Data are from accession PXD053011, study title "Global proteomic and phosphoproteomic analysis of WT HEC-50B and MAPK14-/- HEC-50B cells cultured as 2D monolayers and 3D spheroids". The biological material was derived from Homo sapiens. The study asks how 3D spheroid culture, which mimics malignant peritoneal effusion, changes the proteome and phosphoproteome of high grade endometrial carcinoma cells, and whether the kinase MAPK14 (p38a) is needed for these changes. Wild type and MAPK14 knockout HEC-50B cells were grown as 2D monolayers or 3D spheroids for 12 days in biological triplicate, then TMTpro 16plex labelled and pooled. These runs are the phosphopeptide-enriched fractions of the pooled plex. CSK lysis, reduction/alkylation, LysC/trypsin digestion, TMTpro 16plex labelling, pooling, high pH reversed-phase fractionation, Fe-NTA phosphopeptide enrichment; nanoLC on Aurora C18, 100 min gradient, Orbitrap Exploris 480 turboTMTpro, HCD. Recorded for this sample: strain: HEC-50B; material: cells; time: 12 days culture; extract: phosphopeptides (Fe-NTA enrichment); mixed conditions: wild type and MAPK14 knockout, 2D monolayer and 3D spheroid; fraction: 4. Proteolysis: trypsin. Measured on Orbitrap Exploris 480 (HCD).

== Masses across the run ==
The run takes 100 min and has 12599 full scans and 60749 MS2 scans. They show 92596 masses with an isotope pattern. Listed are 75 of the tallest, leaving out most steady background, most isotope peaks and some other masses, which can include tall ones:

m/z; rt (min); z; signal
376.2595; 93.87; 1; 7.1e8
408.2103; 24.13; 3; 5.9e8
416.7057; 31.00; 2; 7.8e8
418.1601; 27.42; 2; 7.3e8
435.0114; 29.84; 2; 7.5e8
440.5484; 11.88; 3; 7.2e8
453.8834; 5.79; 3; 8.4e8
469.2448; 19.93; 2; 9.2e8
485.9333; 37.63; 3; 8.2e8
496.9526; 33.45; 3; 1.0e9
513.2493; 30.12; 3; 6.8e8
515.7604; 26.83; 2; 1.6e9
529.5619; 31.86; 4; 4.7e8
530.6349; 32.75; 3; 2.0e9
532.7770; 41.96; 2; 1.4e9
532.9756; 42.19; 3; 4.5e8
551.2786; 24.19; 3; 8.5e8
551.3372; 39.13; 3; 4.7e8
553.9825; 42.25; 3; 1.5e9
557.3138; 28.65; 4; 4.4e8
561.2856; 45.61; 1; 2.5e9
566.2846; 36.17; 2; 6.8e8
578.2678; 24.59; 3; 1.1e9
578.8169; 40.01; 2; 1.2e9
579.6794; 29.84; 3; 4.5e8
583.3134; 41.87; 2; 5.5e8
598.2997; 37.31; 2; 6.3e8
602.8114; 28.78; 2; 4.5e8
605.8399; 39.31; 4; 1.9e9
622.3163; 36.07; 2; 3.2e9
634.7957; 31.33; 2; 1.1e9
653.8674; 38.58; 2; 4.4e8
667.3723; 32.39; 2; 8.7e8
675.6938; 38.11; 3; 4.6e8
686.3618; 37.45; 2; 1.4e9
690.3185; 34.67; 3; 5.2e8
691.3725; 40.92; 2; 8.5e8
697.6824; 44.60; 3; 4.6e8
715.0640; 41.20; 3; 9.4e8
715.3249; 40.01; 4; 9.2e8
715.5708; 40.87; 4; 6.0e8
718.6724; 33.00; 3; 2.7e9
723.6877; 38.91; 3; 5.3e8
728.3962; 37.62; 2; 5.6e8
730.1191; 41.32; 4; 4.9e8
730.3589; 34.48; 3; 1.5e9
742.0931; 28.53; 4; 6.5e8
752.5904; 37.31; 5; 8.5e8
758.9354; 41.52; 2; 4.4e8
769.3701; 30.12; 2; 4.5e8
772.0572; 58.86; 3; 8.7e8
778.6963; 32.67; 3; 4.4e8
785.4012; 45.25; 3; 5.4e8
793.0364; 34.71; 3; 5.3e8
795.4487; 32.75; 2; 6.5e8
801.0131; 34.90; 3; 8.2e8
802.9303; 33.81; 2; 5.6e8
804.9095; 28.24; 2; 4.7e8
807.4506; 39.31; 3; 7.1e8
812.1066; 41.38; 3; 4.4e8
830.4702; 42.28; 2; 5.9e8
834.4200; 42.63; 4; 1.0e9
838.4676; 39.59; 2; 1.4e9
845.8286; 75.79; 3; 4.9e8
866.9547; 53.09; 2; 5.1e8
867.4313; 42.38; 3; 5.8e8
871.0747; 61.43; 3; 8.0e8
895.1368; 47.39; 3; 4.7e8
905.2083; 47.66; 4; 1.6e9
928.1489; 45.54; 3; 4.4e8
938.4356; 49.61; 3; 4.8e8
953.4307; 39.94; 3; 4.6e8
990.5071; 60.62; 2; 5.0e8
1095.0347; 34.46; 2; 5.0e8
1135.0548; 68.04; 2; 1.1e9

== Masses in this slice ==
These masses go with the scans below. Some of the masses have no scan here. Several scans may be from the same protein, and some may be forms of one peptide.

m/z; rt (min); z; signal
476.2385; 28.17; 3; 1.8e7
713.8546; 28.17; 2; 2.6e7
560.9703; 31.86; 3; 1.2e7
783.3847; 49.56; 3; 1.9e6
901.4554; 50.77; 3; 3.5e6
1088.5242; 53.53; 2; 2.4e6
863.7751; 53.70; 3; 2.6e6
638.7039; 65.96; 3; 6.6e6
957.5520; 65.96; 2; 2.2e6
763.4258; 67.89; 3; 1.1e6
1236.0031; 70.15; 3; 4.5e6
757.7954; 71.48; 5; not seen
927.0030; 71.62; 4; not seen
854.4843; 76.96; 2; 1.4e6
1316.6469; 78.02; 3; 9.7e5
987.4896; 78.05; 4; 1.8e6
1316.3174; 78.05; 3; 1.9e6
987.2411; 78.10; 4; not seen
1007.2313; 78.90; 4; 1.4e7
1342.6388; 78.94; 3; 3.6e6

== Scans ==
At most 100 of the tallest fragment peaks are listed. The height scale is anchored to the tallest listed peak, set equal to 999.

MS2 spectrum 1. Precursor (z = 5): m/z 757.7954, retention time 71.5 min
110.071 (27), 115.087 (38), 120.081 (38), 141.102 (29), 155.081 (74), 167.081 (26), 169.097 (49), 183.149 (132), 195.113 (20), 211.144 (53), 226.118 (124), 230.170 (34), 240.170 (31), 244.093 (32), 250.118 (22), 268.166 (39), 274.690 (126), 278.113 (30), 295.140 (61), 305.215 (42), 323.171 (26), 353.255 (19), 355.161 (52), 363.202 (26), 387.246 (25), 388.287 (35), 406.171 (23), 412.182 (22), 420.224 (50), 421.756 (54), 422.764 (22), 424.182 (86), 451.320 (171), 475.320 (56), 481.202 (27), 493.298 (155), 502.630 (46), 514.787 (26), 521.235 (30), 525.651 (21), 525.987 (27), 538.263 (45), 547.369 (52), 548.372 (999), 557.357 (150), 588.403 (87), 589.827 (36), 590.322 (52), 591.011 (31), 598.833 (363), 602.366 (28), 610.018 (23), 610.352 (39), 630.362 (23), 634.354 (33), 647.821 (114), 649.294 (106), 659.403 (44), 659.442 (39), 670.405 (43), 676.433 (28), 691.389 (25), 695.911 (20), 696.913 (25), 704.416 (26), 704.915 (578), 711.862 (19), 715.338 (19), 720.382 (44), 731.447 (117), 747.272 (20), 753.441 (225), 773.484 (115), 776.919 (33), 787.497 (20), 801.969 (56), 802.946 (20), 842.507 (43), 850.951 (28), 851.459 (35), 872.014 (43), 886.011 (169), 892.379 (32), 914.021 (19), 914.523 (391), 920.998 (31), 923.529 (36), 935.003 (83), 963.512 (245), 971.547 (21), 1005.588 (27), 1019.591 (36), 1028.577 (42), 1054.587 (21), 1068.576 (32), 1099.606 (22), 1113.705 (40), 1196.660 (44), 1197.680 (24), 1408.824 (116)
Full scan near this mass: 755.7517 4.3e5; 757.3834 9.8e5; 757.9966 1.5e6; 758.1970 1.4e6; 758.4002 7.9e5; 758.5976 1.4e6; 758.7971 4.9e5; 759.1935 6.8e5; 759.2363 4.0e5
Peptide: [TMTpro]-GLLAQGLRPES[Phospho]PPPAGPLLNGAPAGES[Phospho]PQPK[TMTpro] (probable, 90%)
Interpreted peaks:
ion	m/z
PA-CO internal	141.102
GP internal	155.081
PA internal	169.097
PL-CO internal	183.149
PP internal	195.113
PL internal	211.144
PQ internal	226.118
GPL internal	268.166
y_2^2+	274.690
intact tag	305.215
PQP internal	323.171
PAGE internal	355.161
PPPA internal	363.202
y_4^2+	387.246
PPPAG internal	420.224
y_5-H3PO4^2+	421.756
y_1	451.320
b_2	475.320
y_7-H3PO4^2+	514.787
y_2	548.372
b_8^2+	557.357
b_3	588.403
y_9-H3PO4^2+	598.833
y_10-H3PO4^2+	634.354
y_9^2+	647.821
y_3-NH3	659.403
b_4	659.442
b_10^2+	670.405
y_3	676.433
b_11-H3PO4^2+	704.915
b_12-H3PO4^2+	753.441
y_4	773.484
b_5	787.497
b_13-H3PO4^2+	801.969
y_5-H3PO4	842.507
b_13^2+	850.951
b_13^2+ M+1	851.459
b_15-H3PO4^2+	886.011
b_16-H3PO4^2+	914.523
b_15^2+	935.003
b_16^2+	963.512
y_6-H3PO4	971.547
b_18-H3PO4^2+	1019.591
y_7-H3PO4	1028.577
b_18^2+	1068.576
y_8-H3PO4	1099.606
b_8	1113.705
y_9-H3PO4	1196.660
b_11-H3PO4	1408.824

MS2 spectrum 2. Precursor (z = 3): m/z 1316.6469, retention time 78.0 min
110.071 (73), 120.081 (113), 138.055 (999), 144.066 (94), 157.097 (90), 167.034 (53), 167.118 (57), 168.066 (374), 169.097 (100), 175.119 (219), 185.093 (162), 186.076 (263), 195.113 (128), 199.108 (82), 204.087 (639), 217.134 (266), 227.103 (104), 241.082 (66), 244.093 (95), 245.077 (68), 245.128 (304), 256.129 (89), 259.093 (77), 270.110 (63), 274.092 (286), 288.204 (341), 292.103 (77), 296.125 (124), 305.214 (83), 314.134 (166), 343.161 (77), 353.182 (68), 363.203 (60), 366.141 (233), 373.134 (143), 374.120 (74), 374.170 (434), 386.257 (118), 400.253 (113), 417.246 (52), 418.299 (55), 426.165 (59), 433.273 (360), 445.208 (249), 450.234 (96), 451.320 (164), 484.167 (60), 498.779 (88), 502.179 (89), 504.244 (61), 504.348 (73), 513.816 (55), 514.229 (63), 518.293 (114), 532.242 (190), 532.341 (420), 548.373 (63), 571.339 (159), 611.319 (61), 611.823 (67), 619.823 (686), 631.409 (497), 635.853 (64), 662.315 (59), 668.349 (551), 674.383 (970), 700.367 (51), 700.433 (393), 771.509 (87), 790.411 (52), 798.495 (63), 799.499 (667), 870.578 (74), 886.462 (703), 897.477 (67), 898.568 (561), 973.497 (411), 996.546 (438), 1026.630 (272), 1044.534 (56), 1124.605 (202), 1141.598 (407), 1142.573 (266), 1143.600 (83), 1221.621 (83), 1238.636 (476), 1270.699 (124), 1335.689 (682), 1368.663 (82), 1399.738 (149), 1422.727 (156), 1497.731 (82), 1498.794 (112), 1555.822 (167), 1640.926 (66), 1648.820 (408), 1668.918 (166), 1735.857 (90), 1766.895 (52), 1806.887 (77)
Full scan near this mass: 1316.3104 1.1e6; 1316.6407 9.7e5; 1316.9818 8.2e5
Peptide: [TMTpro]-QVVS[Phospho]VVQDEEVGLPFEASPESPPPASPDGVTEIR via the M+2 peak (secure, 99%)
Interpreted peaks:
ion	m/z
F immonium	120.081
VG internal	157.097
PP-CO internal	167.118
PA internal	169.097
y_1	175.119
SP internal	185.093
PP internal	195.113
PE-CO internal	199.108
PF-CO internal	217.134
PE internal	227.103
EE-H2O internal	241.082
QD internal	244.093
DE internal	245.077
PF internal	245.128
ASP internal	256.129
EE internal	259.093
PDG internal	270.110
y_2	288.204
SPE-H2O internal	296.125
intact tag	305.214
SPE internal	314.134
VQD internal	343.161
PPAS internal	353.182
PPPA internal	363.203
VVS[Phospho] internal	366.141
QDE internal	373.134
DEE internal	374.120
PFE internal	374.170
y_3	417.246
b_1	433.273
PFEA internal	445.208
PPPAS internal	450.234
QDEE internal	502.179
a_2	504.348
y_4	518.293
PFEAS internal	532.242
b_2	532.341
y_12^2+	619.823
b_3	631.409
y_13^2+	668.349
y_6	674.383
b_4-H3PO4	700.433
b_5-H3PO4	799.499
y_8	886.462
b_5	897.477
b_6-H3PO4	898.568
y_9	973.497
b_6	996.546
b_7-H3PO4	1026.630
y_10	1044.534
b_7	1124.605
b_8-H2O	1221.621
y_12	1238.636
b_9-H3PO4	1270.699
y_13	1335.689
b_9	1368.663
b_10-H3PO4	1399.738
y_14	1422.727
b_12-H3PO4	1555.822
y_16	1648.820
b_13-H3PO4	1668.918
y_17	1735.857
b_13	1766.895
y_18	1806.887

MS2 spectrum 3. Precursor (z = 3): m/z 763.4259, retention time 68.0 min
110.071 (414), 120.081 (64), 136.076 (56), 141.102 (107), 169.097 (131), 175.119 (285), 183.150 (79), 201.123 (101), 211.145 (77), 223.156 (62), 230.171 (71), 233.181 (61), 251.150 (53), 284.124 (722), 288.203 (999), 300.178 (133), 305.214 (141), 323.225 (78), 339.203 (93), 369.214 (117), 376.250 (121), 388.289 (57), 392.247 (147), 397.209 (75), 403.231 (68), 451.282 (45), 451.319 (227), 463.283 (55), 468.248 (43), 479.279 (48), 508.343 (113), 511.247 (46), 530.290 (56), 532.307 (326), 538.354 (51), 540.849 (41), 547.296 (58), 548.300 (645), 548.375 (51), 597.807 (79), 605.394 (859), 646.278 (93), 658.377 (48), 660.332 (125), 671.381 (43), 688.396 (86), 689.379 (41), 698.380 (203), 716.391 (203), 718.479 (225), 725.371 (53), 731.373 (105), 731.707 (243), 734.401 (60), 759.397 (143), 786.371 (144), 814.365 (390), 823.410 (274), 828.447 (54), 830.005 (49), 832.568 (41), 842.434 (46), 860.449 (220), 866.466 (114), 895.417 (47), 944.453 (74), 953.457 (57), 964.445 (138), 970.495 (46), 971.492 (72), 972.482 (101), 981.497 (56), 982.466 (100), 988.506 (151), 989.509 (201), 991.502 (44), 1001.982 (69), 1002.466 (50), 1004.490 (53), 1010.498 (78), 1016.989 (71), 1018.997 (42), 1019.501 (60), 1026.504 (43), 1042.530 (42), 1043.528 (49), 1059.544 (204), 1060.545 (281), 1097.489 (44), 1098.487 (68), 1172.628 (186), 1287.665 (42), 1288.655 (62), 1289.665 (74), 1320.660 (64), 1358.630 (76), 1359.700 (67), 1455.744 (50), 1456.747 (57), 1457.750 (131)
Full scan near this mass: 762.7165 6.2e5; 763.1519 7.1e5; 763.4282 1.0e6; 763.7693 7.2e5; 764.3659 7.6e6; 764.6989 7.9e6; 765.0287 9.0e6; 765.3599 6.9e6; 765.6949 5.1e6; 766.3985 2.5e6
Peptide: [TMTpro]-ASS[Phospho]PPASPLQHLLPGK[TMTpro] (secure, 98%)
Interpreted peaks:
ion	m/z
H immonium	110.071
intact tag	305.214
PLQ internal	339.203
ASPL internal	369.214
b_1	376.250
y_1	451.319
b_2	463.283
y_2	508.343
b_3-H3PO4	532.307
y_3	605.394
y_4	718.479
y_13^2+	830.005
b_13^2+	842.434
b_6	895.417
b_7-H2O	964.445
b_7	982.466
b_10	1320.660

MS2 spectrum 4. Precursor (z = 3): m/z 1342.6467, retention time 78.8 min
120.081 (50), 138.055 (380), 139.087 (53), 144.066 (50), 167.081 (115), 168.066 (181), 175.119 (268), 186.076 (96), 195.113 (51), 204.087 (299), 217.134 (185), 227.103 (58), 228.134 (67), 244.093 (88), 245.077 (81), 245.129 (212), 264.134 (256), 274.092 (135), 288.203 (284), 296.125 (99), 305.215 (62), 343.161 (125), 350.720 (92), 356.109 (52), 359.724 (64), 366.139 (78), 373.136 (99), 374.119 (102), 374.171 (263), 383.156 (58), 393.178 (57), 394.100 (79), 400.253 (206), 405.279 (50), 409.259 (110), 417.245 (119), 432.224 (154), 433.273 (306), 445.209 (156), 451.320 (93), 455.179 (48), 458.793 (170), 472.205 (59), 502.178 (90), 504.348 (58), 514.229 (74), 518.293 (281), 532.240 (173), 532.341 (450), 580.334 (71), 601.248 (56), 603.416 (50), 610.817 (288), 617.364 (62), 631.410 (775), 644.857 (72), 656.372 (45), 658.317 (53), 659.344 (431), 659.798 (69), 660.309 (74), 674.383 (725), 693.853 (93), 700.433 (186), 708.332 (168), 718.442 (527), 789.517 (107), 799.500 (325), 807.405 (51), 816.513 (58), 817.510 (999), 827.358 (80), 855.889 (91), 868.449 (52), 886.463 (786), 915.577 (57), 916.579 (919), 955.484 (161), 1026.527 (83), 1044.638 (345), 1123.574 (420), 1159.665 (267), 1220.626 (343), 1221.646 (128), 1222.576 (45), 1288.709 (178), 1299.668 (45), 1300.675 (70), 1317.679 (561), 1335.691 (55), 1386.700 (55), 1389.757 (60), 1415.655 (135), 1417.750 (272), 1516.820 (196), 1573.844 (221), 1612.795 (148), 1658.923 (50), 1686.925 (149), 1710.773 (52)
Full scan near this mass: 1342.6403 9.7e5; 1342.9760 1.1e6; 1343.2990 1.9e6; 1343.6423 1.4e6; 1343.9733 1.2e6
Peptide: [TMTpro]-QVVSVVQDEEVGLPFEASPES[Phospho]PPPAS[Phospho]PDGVTEIR (probable, 85%); alternatively something unlisted (outside chance, 15%)
Interpreted peaks:
ion	m/z
F immonium	120.081
y_1	175.119
PP internal	195.113
PF-CO internal	217.134
PE internal	227.103
VQ internal	228.134
QD internal	244.093
DE internal	245.077
PF internal	245.129
y_2	288.203
intact tag	305.215
VQD internal	343.161
DEE-H2O internal	356.109
QDE internal	373.136
DEE internal	374.119
PFE internal	374.171
PES[Phospho] internal	394.100
a_1	405.279
y_3	417.245
b_1	433.273
PFEA internal	445.209
VQDE internal	472.205
QDEE internal	502.178
a_2	504.348
y_4	518.293
PFEAS internal	532.240
b_2	532.341
a_3	603.416
y_12-H3PO4^2+	610.817
y_5	617.364
b_3	631.410
y_6-H2O	656.372
y_13-H3PO4^2+	659.344
y_6	674.383
b_4-H2O	700.433
y_13^2+	708.332
b_4	718.442
a_5	789.517
b_5-H2O	799.500
b_5	817.510
y_16-H3PO4^2+	855.889
y_8-H2O	868.449
y_8	886.463
b_6	916.579
y_9-H3PO4	955.484
y_10-H3PO4	1026.527
b_7	1044.638
y_11-H3PO4	1123.574
b_8	1159.665
y_12-H3PO4	1220.626
b_9	1288.709
y_13-H3PO4	1317.679
a_10	1389.757
y_13	1415.655
b_10	1417.750
b_11	1516.820
b_12	1573.844
a_13	1658.923
b_13	1686.925
y_16-H3PO4	1710.773

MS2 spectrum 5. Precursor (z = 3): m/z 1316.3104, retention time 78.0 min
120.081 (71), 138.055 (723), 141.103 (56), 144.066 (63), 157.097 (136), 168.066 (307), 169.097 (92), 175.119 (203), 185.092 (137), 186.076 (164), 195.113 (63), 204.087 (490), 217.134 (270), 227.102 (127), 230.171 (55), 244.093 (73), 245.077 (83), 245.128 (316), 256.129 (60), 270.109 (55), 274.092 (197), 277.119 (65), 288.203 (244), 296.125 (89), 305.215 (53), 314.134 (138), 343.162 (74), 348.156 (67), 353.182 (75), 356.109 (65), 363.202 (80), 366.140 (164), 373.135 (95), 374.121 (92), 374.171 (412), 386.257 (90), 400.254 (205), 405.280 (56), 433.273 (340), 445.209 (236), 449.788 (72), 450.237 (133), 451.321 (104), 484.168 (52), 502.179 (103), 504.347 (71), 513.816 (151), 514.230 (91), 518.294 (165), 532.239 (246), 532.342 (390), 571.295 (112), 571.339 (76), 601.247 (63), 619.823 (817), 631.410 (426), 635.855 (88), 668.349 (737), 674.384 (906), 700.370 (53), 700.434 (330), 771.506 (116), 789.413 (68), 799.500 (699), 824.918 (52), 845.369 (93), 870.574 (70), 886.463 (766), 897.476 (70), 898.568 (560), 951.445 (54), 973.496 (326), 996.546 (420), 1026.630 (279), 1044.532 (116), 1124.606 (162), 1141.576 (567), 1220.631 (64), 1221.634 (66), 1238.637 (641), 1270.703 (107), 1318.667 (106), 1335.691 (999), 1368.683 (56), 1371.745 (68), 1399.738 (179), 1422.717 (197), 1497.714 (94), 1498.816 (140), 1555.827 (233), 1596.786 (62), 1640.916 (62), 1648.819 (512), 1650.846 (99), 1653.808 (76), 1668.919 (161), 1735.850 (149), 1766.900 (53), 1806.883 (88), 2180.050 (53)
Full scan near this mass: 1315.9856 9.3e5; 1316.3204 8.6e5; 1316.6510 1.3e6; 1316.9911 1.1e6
Peptide: [TMTpro]-QVVS[Phospho]VVQDEEVGLPFEASPESPPPASPDGVTEIR via the M+1 peak (secure, 99%)
Interpreted peaks:
ion	m/z
F immonium	120.081
PA-CO internal	141.103
VG internal	157.097
PA internal	169.097
y_1	175.119
SP internal	185.092
PP internal	195.113
PF-CO internal	217.134
PE internal	227.102
QD internal	244.093
DE internal	245.077
PF internal	245.128
ASP internal	256.129
PDG internal	270.109
FE internal	277.119
y_2	288.203
SPE-H2O internal	296.125
intact tag	305.215
SPE internal	314.134
VQD internal	343.162
FEA internal	348.156
PPAS internal	353.182
DEE-H2O internal	356.109
PPPA internal	363.202
VVS[Phospho] internal	366.140
QDE internal	373.135
DEE internal	374.121
PFE internal	374.171
a_1	405.280
b_1	433.273
PFEA internal	445.209
PPPAS internal	450.237
QDEE internal	502.179
a_2	504.347
y_4	518.294
PFEAS internal	532.239
b_2	532.342
y_11^2+	571.295
y_12^2+	619.823
b_3	631.410
y_13^2+	668.349
y_6	674.384
b_4-H3PO4	700.434
y_7	789.413
b_5-H3PO4	799.500
y_16^2+	824.918
y_8	886.463
b_5	897.476
b_6-H3PO4	898.568
y_9	973.496
b_6	996.546
b_7-H3PO4	1026.630
y_10	1044.532
b_7	1124.606
y_11	1141.576
y_12-H2O	1220.631
y_12-H2O M+1	1221.634
y_12	1238.637
b_9-H3PO4	1270.703
y_13-NH3	1318.667
y_13	1335.691
b_9	1368.683
b_10-H3PO4	1399.738
y_14	1422.717
b_10	1497.714
b_11-H3PO4	1498.816
b_12-H3PO4	1555.827
b_11	1596.786
y_16	1648.819
b_12	1653.808
b_13-H3PO4	1668.919
y_17	1735.850
b_13	1766.900
y_18	1806.883
y_21	2180.050

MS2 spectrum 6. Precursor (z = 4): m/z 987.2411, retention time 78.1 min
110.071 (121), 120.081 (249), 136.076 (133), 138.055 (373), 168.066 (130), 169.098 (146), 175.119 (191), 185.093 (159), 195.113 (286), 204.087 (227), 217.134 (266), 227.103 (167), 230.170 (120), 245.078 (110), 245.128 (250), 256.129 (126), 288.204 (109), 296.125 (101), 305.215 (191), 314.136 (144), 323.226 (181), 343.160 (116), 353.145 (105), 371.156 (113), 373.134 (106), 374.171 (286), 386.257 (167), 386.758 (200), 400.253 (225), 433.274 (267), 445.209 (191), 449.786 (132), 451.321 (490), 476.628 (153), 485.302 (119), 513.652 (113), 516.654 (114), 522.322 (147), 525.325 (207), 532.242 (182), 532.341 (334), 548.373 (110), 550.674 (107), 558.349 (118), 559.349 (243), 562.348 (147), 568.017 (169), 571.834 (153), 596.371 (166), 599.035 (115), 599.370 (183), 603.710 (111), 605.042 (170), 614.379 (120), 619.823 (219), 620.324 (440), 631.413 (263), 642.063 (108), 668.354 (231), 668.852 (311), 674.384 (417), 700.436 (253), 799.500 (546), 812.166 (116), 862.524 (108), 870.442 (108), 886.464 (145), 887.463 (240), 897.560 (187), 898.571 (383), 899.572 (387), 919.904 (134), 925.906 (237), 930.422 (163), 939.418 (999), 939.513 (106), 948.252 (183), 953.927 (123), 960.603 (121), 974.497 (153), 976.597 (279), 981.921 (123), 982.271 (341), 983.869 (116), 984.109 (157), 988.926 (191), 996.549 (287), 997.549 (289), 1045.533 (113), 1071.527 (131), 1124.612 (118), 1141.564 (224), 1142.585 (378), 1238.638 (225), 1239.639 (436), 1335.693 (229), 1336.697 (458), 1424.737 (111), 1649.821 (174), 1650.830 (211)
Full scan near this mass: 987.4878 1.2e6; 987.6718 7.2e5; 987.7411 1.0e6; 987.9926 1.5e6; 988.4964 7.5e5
Against scan 4, the neutral mass is about 79.98 Da lighter. Recurring here: scan 4's b_1, b_2, b_3, y_1, y_2, y_6 and y_8. Shifted by that mass, divided by the ion's charge: scan 4's y_13 to 1335.693, y_13^2+ to 668.354.
Peptide: [TMTpro]-QVVS[Phospho]VVQDEEVGLPFEASPESPPPASPDGVTEIR (probable, 90%)
Interpreted peaks:
ion	m/z
F immonium	120.081
y_1	175.119
ASP internal	256.129
y_2	288.204
SPE-H2O internal	296.125
intact tag	305.215
SPE internal	314.136
VQD internal	343.160
ASPD internal	371.156
QDE internal	373.134
PFE internal	374.171
b_1	433.274
PFEA internal	445.209
PFEAS internal	532.242
b_2	532.341
b_3-NH3	614.379
y_12^2+	619.823
b_3	631.413
y_13^2+	668.354
y_13^2+ M+1	668.852
y_6	674.384
b_4-H3PO4	700.436
b_5-H3PO4	799.500
y_8	886.464
b_6-H3PO4	898.571
b_6-H3PO4 M+1	899.572
b_6	996.549
b_6 M+1	997.549
b_7	1124.612
y_12	1238.638
b_8	1239.639
y_13	1335.693

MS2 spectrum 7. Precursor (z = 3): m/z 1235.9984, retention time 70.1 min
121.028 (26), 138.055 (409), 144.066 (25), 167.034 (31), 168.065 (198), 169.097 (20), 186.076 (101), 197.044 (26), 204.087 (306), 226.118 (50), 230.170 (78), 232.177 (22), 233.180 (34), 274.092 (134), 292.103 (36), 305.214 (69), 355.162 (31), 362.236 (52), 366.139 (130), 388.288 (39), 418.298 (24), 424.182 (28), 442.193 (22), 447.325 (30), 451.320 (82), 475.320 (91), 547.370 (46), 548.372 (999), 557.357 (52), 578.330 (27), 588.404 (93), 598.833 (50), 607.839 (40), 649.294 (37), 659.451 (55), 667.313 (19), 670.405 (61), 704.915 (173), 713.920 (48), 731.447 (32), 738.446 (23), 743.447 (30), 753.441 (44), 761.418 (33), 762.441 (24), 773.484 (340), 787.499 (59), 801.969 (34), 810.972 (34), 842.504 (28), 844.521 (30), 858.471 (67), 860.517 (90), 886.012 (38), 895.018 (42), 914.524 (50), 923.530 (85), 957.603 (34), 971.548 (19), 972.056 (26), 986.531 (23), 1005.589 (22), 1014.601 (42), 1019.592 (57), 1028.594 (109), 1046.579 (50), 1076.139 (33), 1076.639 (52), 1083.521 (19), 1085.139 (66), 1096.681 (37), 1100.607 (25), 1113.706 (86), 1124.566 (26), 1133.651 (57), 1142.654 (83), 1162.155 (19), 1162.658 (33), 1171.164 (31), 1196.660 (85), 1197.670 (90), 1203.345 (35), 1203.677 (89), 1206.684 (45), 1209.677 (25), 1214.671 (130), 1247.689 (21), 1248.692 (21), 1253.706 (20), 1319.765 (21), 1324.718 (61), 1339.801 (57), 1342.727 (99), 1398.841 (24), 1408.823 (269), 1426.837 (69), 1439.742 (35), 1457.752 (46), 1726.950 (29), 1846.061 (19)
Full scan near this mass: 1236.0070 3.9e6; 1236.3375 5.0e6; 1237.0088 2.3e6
Against scan 1, this peptide measures about 78.97 Da lighter. Shared peaks include that scan's b_3, b_5, b_8, b_8^2+, b_10^2+, y_1, y_2 and y_4.
Peptide: [TMTpro]-GLLAQGLRPESPPPAGPLLN[Deamidated]GAPAGES[Phospho]PQPK[TMTpro] (probable, 90%)
Interpreted peaks:
ion	m/z
PA internal	169.097
PQ internal	226.118
intact tag	305.214
PAGE internal	355.162
b_1	362.236
a_2	447.325
y_1	451.320
b_2	475.320
y_2	548.372
b_8^2+	557.357
b_3	588.404
y_9-H3PO4^2+	598.833
b_10^2+	670.405
b_11-H2O^2+	704.915
b_11^2+	713.920
b_12-H2O^2+	753.441
b_12^2+	762.441
y_4	773.484
b_5	787.499
b_13-H2O^2+	801.969
b_13^2+	810.972
y_5-H3PO4	842.504
b_6	844.521
b_15-H2O^2+	886.012
b_15^2+	895.018
b_16-H2O^2+	914.524
b_16^2+	923.530
b_7	957.603
y_6-H3PO4	971.548
b_17^2+	972.056
b_18-H2O^2+	1019.592
b_18^2+	1028.594
b_19-H2O^2+	1076.139
b_19-H2O^2+ M+1	1076.639
b_19^2+	1085.139
b_8-NH3	1096.681
b_8	1113.706
b_20-H2O^2+	1133.651
b_20^2+	1142.654
b_21-H2O^2+	1162.155
b_21-NH3^2+	1162.658
b_21^2+	1171.164
y_9-H3PO4	1196.660
b_22-H2O^2+	1197.670
p-H3PO4^3+	1203.345
p-H3PO4^3+ M+1	1203.677
b_22^2+	1206.684
y_11-H3PO4	1324.718
b_10	1339.801
a_11	1398.841
b_11-H2O	1408.823
b_11	1426.837
y_12-H3PO4	1439.742
b_16	1846.061

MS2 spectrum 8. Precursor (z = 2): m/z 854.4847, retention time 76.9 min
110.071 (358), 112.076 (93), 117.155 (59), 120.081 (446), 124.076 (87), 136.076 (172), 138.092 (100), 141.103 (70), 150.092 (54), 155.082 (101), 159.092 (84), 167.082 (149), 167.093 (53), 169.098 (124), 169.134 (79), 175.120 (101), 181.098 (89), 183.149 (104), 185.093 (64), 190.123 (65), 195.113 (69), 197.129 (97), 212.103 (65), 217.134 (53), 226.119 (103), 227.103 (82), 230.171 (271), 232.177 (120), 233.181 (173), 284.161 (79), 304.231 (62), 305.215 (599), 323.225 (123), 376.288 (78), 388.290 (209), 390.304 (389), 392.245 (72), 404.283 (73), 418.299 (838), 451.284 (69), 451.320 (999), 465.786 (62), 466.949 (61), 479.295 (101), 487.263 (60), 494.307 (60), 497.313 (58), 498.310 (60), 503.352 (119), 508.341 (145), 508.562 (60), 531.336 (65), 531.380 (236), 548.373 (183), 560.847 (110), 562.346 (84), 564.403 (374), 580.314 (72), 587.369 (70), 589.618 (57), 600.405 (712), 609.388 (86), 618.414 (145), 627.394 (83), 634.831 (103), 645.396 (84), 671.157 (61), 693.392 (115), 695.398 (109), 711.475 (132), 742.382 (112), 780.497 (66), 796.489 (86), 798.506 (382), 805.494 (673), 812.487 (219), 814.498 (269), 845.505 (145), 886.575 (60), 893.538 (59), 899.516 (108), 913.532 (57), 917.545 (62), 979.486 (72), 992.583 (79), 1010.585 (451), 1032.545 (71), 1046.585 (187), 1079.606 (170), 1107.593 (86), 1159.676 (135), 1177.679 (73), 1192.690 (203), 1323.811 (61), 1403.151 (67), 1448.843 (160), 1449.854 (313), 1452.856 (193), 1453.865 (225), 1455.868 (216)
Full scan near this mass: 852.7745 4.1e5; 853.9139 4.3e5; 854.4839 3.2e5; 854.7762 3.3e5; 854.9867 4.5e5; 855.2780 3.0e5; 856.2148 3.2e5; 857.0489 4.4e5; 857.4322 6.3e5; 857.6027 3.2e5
Peptide: [TMTpro]-ILS[Phospho]PDSFIK[TMTpro] (secure, 99%)
Interpreted peaks:
ion	m/z
F immonium	120.081
intact tag	305.215
a_1	390.304
b_1	418.299
y_1	451.320
b_2	531.380
y_2	564.403
b_3-H3PO4	600.405
y_3	711.475
y_4-H2O	780.497
y_4	798.506
p-H3PO4^2+	805.494
b_5-H3PO4	812.487
b_6-H3PO4	899.516
y_5	913.532
b_6-H2O	979.486
y_6-H2O	992.583
y_6	1010.585
b_7-H3PO4	1046.585
y_7-H3PO4	1079.606
b_8-H3PO4	1159.676
y_8-H3PO4	1192.690

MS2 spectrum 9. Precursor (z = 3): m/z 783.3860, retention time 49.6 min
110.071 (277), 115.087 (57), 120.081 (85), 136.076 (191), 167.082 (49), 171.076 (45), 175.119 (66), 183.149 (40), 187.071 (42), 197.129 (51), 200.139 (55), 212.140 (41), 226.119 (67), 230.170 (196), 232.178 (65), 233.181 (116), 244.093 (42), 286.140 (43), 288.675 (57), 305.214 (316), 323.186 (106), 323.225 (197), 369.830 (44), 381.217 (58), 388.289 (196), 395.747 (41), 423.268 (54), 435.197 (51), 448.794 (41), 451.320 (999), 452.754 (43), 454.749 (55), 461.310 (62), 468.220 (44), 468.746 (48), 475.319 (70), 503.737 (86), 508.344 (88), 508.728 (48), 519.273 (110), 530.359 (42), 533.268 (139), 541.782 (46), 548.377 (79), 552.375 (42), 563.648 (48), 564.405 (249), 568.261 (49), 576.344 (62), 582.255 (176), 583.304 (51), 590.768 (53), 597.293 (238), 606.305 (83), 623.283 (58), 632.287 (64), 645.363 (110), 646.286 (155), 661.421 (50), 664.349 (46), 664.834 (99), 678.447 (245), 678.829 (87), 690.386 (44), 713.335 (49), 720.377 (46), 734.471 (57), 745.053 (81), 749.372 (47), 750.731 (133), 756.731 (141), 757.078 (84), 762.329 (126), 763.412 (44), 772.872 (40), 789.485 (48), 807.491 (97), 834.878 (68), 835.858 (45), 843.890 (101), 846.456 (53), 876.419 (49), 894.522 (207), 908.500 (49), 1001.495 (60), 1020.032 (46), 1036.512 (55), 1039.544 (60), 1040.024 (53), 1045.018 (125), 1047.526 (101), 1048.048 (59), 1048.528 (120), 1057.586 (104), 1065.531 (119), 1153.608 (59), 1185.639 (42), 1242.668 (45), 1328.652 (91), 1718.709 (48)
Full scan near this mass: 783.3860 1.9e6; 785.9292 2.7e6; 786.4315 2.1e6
Peptide: [TMTpro]-RDS[Phospho]GSFEQYSENIK[TMTpro] (probable, 90%); alternatively [TMTpro]-RDSGS[Phospho]FEQYSENIK[TMTpro] (outside chance, 5%)
Same sequence; the site is what is uncertain.
Interpreted peaks (best match):
ion	m/z
F immonium	120.081
Y immonium	136.076
EN internal	244.093
b_2^2+	288.675
intact tag	305.214
b_3-H3PO4^2+	323.186
b_5-H2O^2+	435.197
y_1	451.320
b_6-H3PO4^2+	468.746
b_6-H2O^2+	508.728
b_7-H3PO4^2+	533.268
y_2	564.405
b_2	576.344
b_7^2+	582.255
b_8-H3PO4^2+	597.293
b_3-H3PO4	645.363
b_8^2+	646.286
y_3-NH3	661.421
y_3	678.447
b_9-H3PO4^2+	678.829
p-H3PO4^3+	750.731
b_10-H2O^2+	762.329
y_4-H2O	789.485
y_4	807.491
b_11^2+	835.858
b_12-H3PO4^2+	843.890
y_5	894.522
y_6	1057.586
b_7-H3PO4	1065.531
y_7	1185.639

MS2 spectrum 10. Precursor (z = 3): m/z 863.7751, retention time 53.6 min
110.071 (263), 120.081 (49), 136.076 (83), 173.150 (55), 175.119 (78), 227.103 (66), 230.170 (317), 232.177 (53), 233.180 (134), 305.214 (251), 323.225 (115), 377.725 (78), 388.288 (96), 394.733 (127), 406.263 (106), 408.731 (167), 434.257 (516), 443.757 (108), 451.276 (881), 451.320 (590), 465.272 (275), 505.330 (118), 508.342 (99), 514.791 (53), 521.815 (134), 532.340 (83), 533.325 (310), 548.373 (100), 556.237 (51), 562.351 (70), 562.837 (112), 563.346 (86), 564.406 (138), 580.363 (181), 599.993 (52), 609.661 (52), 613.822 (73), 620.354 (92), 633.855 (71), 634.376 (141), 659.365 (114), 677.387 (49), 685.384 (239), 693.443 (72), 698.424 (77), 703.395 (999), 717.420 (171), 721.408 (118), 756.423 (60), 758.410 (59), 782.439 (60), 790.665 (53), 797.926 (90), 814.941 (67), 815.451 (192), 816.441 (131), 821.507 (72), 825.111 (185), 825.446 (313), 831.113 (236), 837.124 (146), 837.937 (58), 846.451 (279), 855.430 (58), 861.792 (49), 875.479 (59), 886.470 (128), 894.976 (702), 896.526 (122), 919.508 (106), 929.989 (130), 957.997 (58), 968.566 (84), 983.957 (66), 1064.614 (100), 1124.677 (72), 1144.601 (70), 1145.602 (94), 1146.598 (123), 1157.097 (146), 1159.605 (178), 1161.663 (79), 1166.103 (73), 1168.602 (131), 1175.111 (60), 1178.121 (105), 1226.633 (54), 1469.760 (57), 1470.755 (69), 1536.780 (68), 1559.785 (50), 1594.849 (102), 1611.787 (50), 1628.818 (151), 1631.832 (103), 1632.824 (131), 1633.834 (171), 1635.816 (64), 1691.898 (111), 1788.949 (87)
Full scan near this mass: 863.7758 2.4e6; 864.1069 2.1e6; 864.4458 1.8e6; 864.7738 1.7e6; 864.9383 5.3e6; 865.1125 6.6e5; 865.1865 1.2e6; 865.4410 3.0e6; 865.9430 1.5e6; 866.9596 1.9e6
Peptide: [TMTpro]-EVTS[Phospho]PPPEEDRFQELK[TMTpro] (secure, 99%)
Interpreted peaks:
ion	m/z
F immonium	120.081
intact tag	305.214
a_1	406.263
b_1	434.257
y_1	451.320
a_2	505.330
b_2	533.325
y_6^2+	562.837
y_2	564.406
y_7^2+	620.354
b_3	634.376
y_3	693.443
b_4-H3PO4	703.395
y_10^2+	797.926
y_4	821.507
p-H3PO4^3+	831.113
y_11-NH3^2+	837.937
y_11^2+	846.451
y_12-NH3^2+	886.470
y_12^2+	894.976
y_5	968.566
y_6	1124.677
y_10	1594.849
y_11	1691.898
y_12	1788.949

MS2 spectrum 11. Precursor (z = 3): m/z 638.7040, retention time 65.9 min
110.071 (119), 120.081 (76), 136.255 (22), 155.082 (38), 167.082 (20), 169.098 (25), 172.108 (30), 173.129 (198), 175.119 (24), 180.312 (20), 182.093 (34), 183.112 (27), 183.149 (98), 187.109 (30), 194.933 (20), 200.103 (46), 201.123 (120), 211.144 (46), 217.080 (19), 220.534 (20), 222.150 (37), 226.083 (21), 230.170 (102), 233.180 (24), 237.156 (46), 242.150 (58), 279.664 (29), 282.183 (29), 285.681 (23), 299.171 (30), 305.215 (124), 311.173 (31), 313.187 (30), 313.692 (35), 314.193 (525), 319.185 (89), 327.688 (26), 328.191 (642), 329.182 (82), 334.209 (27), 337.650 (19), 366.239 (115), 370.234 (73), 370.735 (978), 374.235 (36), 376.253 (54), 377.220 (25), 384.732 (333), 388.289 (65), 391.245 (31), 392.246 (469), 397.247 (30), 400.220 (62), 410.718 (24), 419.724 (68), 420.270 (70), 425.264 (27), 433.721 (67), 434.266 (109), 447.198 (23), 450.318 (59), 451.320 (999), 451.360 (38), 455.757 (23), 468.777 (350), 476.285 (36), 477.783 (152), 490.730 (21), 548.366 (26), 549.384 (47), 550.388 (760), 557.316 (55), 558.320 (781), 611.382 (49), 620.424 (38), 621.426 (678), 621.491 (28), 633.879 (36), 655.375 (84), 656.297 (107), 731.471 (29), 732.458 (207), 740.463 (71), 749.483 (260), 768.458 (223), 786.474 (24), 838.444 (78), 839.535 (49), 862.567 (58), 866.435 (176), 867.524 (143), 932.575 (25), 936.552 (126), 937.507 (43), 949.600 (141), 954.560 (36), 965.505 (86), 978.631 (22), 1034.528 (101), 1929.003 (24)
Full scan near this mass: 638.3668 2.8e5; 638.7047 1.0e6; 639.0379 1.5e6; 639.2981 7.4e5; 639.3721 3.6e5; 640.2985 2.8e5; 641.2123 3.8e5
Peptide: [TMTpro]-SPS[Phospho]PLVSLQAVK[TMTpro] (secure, 99%)
Interpreted peaks:
ion	m/z
VS-H2O internal	169.098
QA-CO internal	172.108
SL-CO internal	173.129
SL-H2O internal	183.112
PL-CO internal	183.149
VS internal	187.109
QA internal	200.103
SL internal	201.123
PL internal	211.144
LQ internal	242.150
QAV internal	299.171
intact tag	305.215
SLQ-H2O internal	311.173
LQA internal	313.187
SLQ internal	329.182
b_1	392.246
PLVS internal	397.247
SLQA internal	400.220
y_9^3+	420.270
y_1	451.320
y_2	550.388
b_3-H3PO4	558.320
y_3	621.426
b_4-H3PO4	655.375
b_3	656.297
y_4-H2O	731.471
y_4-NH3	732.458
y_4	749.483
b_5-H3PO4	768.458
a_5	838.444
y_5	862.567
b_5	866.435
b_6-H3PO4	867.524
y_6-NH3	932.575
a_6	937.507
y_6	949.600
b_7-H3PO4	954.560
b_6	965.505
b_7-H2O	1034.528

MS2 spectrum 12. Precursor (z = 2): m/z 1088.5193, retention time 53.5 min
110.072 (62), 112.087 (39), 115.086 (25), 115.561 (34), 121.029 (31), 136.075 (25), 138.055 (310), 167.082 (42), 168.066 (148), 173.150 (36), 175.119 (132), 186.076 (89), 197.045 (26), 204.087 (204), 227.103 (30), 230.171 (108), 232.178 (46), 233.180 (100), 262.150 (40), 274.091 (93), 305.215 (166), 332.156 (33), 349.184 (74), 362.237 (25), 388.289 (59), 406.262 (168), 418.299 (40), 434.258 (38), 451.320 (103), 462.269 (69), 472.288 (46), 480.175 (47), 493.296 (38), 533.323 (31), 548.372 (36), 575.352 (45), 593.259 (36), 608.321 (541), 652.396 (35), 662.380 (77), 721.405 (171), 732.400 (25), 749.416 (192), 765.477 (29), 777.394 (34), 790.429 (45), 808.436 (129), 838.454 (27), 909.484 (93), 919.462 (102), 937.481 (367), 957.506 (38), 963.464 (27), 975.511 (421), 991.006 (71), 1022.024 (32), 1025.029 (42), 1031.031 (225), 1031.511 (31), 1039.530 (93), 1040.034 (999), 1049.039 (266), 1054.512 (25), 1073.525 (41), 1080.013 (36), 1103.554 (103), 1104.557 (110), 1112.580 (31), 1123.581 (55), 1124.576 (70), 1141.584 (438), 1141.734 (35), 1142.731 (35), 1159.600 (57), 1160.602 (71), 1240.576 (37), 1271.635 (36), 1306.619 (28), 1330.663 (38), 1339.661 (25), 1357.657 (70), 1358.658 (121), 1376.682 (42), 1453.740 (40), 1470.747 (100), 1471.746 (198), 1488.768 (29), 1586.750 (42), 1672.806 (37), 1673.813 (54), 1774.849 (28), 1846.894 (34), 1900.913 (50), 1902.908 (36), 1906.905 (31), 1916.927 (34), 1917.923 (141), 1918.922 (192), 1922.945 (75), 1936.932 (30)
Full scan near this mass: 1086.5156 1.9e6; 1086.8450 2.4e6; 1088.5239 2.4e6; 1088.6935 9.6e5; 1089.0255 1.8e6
Peptide: [TMTpro]-TSDISEPS[Phospho]PESSILSSR (secure, 99%)
Interpreted peaks:
ion	m/z
R-NH3 immonium	112.087
y_1	175.119
y_2	262.150
intact tag	305.215
y_3-NH3	332.156
y_3	349.184
b_1	406.262
y_4	462.269
b_2	493.296
y_5	575.352
b_3	608.321
y_6	662.380
b_4	721.405
y_7	749.416
b_5-H2O	790.429
b_5	808.436
a_6	909.484
b_6-H2O	919.462
b_6	937.481
y_9-H2O	957.506
y_9	975.511
p-H3PO4^2+	1039.530
p-NH3^2+	1080.013
b_8-H3PO4	1103.554
b_8-H3PO4 M+1	1104.557
y_11-H3PO4	1141.584
y_13-H3PO4	1357.657
y_14-H3PO4	1470.747
y_16-H3PO4	1672.806
y_16-H3PO4 M+1	1673.813

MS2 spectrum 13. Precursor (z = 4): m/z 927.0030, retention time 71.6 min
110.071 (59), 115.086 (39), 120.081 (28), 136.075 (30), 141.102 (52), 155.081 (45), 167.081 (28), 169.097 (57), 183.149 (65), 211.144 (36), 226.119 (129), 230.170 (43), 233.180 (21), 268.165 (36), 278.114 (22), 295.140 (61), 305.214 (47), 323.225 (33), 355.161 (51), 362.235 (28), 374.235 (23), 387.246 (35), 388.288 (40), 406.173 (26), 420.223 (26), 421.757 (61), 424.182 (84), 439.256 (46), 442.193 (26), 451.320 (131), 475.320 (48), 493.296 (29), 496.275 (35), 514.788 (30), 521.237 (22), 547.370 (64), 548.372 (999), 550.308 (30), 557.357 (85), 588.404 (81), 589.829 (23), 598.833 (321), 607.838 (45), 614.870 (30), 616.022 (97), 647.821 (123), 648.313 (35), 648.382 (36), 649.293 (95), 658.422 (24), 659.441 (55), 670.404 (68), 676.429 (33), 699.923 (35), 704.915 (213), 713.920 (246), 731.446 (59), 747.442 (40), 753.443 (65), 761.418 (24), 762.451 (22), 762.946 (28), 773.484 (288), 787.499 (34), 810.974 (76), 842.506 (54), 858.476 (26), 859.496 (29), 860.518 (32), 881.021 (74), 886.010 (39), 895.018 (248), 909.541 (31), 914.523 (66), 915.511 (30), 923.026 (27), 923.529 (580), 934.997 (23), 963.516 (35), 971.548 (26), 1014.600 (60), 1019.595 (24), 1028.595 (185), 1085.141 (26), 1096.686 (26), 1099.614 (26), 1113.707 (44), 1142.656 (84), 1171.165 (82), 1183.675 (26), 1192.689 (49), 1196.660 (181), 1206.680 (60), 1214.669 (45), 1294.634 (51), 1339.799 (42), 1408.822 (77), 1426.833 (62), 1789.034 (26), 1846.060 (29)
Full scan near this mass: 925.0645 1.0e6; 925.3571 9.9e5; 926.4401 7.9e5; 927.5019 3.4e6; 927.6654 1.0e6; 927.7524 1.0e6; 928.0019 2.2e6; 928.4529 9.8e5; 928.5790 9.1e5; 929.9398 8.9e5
Relative to scan 1, this peptide measures about 79.96 Da lighter. Shared peaks include scan 1's b_8^2+, b_10^2+, y_1, y_2, y_3, y_4, y_4^2+ and y_9^2+. Moved by the same mass, divided by the ion's charge: scan 1's b_13^2+ to 810.974, b_15^2+ to 895.018, b_16^2+ to 923.529, b_18^2+ to 1028.595.
Peptide: [TMTpro]-GLLAQGLRPESPPPAGPLLNGAPAGES[Phospho]PQPK[TMTpro] (secure, 99%)
Interpreted peaks:
ion	m/z
PA-CO internal	141.102
GP internal	155.081
PA internal	169.097
PL-CO internal	183.149
PL internal	211.144
PQ internal	226.119
GPL internal	268.165
intact tag	305.214
PAGE internal	355.161
b_1	362.235
y_4^2+	387.246
PPPAG internal	420.223
y_5-H3PO4^2+	421.757
y_1	451.320
b_2	475.320
y_7-H3PO4^2+	514.788
y_2	548.372
y_8-H3PO4^2+	550.308
b_8^2+	557.357
b_3	588.404
y_9-H3PO4^2+	598.833
y_9^2+	647.821
y_3-H2O	658.422
b_4	659.441
b_10^2+	670.404
y_3	676.429
b_11-H2O^2+	704.915
b_11^2+	713.920
b_12-H2O^2+	753.443
b_12^2+	762.451
b_12^2+ M+1	762.946
y_4	773.484
b_5	787.499
b_13^2+	810.974
y_5-H3PO4	842.506
b_14^2+	859.496
b_15-H2O^2+	886.010
b_15^2+	895.018
b_16-H2O^2+	914.523
b_16^2+	923.529
y_6-H3PO4	971.548
b_18-H2O^2+	1019.595
b_18^2+	1028.595
b_19^2+	1085.141
b_8-NH3	1096.686
y_8-H3PO4	1099.614
b_8	1113.707
y_9-H3PO4	1196.660
y_9	1294.634
b_10	1339.799
b_11-H2O	1408.822
b_11	1426.833
b_15	1789.034
b_16	1846.060

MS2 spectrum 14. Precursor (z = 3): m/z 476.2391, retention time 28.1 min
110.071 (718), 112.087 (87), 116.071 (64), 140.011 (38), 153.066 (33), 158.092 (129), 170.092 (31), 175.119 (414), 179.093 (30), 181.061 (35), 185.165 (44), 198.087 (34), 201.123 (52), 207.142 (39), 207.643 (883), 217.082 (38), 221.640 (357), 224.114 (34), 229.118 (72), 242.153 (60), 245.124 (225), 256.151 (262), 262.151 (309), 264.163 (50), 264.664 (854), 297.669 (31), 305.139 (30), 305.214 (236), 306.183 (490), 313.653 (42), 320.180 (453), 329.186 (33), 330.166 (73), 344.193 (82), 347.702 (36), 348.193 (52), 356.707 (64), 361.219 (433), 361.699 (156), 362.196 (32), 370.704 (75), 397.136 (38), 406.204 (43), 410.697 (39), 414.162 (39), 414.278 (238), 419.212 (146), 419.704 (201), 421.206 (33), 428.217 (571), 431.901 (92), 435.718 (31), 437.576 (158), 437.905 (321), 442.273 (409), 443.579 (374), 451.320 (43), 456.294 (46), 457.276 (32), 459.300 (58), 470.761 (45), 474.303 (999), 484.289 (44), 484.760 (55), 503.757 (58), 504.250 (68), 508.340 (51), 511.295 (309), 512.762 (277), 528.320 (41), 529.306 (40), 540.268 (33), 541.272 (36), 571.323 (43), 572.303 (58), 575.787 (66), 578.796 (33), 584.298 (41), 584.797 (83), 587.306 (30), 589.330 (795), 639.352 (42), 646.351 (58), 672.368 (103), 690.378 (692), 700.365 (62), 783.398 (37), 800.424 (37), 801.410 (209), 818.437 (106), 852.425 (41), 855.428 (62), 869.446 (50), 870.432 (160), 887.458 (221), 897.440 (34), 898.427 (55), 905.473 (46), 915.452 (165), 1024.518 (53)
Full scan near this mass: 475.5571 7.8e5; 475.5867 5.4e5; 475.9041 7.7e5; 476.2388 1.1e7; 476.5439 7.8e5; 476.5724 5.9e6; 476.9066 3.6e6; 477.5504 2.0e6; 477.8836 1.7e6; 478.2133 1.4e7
Peptide: [TMTpro]-HS[Phospho]QTDLVSR (secure, 99%)
Interpreted peaks:
ion	m/z
H immonium	110.071
R-NH3 immonium	112.087
y_1-NH3	158.092
y_1	175.119
DL-CO internal	201.123
TD internal	217.082
b_1^2+	221.640
DL internal	229.118
y_2-NH3	245.124
b_2-H3PO4^2+	256.151
y_2	262.151
b_2^2+	305.139
intact tag	305.214
b_3-H3PO4^2+	320.180
TDL internal	330.166
y_3-NH3	344.193
y_3	361.219
b_4-H3PO4^2+	370.704
a_1	414.278
b_5-H3PO4^2+	428.217
b_1	442.273
p-H3PO4^3+	443.579
y_4-H2O	456.294
y_4-NH3	457.276
y_4	474.303
b_6-H3PO4^2+	484.760
b_2-H3PO4	511.295
y_5-H2O	571.323
y_5-NH3	572.303
y_5	589.330
b_3-H3PO4	639.352
y_6-H2O	672.368
y_6	690.378
y_7-H2O	800.424
y_7-NH3	801.410
y_7	818.437
b_5-H3PO4	855.428
y_8-H3PO4	887.458

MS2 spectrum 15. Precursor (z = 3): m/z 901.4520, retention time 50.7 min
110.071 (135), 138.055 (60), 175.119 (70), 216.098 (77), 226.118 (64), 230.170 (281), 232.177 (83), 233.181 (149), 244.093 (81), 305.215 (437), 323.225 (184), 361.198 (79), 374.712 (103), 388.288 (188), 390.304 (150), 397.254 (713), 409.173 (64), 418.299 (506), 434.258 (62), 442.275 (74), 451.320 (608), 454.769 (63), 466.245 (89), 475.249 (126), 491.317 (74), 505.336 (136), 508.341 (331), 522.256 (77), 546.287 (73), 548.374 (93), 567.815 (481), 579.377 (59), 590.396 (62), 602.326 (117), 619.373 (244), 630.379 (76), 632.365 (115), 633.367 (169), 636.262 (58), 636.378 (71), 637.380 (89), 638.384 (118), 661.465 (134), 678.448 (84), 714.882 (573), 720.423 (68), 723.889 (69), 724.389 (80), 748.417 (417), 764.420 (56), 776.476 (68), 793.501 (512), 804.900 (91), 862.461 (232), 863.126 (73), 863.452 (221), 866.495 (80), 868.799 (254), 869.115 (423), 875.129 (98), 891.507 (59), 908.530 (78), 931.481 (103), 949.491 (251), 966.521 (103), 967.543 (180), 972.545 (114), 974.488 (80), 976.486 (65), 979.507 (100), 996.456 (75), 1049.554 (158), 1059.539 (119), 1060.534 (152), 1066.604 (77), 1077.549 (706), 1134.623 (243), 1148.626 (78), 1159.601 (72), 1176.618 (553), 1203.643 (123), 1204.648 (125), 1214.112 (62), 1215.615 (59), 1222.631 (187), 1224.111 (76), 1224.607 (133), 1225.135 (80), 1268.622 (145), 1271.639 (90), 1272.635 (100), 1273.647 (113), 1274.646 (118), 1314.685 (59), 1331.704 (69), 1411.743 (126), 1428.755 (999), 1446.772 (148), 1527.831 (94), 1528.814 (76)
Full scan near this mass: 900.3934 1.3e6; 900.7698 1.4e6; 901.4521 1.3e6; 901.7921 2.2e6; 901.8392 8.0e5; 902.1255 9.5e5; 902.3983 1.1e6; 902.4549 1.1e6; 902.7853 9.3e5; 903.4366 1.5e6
Peptide: [TMTpro]-LSNENSQVPQS[Phospho]PEDWRK[TMTpro] (secure, 99%)
Interpreted peaks:
ion	m/z
SQ internal	216.098
PQ internal	226.118
NE internal	244.093
intact tag	305.215
a_1	390.304
y_3^2+	397.254
b_1	418.299
y_1	451.320
y_4^2+	454.769
y_6^2+	567.815
y_2-NH3	590.396
y_7-H3PO4^2+	602.326
b_3	619.373
y_9-H3PO4^2+	714.882
a_4	720.423
b_4	748.417
y_10-H3PO4^2+	764.420
y_3-NH3	776.476
y_3	793.501
b_5	862.461
p-H3PO4^3+	868.799
y_4-NH3	891.507
y_4	908.530
b_6-H2O	931.481
b_6	949.491
a_7	1049.554
b_7-H2O	1059.539
b_7-H2O M+1	1060.534
b_7	1077.549
y_6	1134.623
a_8	1148.626
b_8-NH3	1159.601
b_8	1176.618
y_7-H3PO4	1203.643
y_7-H3PO4 M+1	1204.648
y_8-H3PO4	1331.704
y_9-H3PO4	1428.755
y_10-H3PO4	1527.831

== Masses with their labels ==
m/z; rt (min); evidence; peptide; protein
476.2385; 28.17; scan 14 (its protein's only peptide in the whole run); [TMTpro]-HS[Phospho]QTDLVSR; TP53I11 (rests on one peptide)
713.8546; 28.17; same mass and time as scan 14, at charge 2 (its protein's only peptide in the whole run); [TMTpro]-HS[Phospho]QTDLVSR; TP53I11 (rests on one peptide)
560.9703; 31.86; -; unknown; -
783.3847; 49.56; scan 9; [TMTpro]-RDS[Phospho]GSFEQYSENIK[TMTpro] (site uncertain); ASPM
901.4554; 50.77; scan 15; [TMTpro]-LSNENSQVPQS[Phospho]PEDWRK[TMTpro]; ASPM
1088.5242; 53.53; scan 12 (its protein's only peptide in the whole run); [TMTpro]-TSDISEPS[Phospho]PESSILSSR; CLMN (rests on one peptide)
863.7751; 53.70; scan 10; [TMTpro]-EVTS[Phospho]PPPEEDRFQELK[TMTpro]; HPS5
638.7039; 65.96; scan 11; [TMTpro]-SPS[Phospho]PLVSLQAVK[TMTpro]; HPS5
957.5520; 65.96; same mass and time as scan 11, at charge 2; [TMTpro]-SPS[Phospho]PLVSLQAVK[TMTpro]; HPS5
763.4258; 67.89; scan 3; [TMTpro]-ASS[Phospho]PPASPLQHLLPGK[TMTpro]; NIBAN2
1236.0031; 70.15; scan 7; [TMTpro]-GLLAQGLRPESPPPAGPLLN[Deamidated]GAPAGES[Phospho]PQPK[TMTpro]; NIBAN2
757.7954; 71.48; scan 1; [TMTpro]-GLLAQGLRPES[Phospho]PPPAGPLLNGAPAGES[Phospho]PQPK[TMTpro]; NIBAN2
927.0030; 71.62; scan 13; [TMTpro]-GLLAQGLRPESPPPAGPLLNGAPAGES[Phospho]PQPK[TMTpro]; NIBAN2
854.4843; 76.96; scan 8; [TMTpro]-ILS[Phospho]PDSFIK[TMTpro]; ASPM
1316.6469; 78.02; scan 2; [TMTpro]-QVVS[Phospho]VVQDEEVGLPFEASPESPPPASPDGVTEIR via the M+2 peak; NIBAN2
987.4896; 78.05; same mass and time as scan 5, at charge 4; [TMTpro]-QVVS[Phospho]VVQDEEVGLPFEASPESPPPASPDGVTEIR via the M+1 peak; NIBAN2
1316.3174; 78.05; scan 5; [TMTpro]-QVVS[Phospho]VVQDEEVGLPFEASPESPPPASPDGVTEIR via the M+1 peak; NIBAN2
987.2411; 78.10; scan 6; [TMTpro]-QVVS[Phospho]VVQDEEVGLPFEASPESPPPASPDGVTEIR; NIBAN2
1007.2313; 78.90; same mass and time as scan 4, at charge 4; [TMTpro]-QVVSVVQDEEVGLPFEASPES[Phospho]PPPAS[Phospho]PDGVTEIR; NIBAN2
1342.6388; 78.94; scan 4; [TMTpro]-QVVSVVQDEEVGLPFEASPES[Phospho]PPPAS[Phospho]PDGVTEIR; NIBAN2

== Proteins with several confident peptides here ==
- Scans 1, 2, 3, 4, 5, 6, 7 and 13: 3 peptides of Protein Niban 2 (NIBAN2, Q96TA1). These scans cover residues 621-685 and 690-705 of its 746 residues.
- Scans 8, 9 and 15: 3 peptides of Abnormal spindle-like microcephaly-associated protein (ASPM, Q8IZT6). These scans cover residues 365-373, 415-431 and 1101-1114 of its 3477 residues.
- Scans 10 and 11: 2 peptides of BLOC-2 complex member HPS5 (HPS5, Q9UPZ3). These scans cover residues 532-543 and 599-614 of its 1129 residues.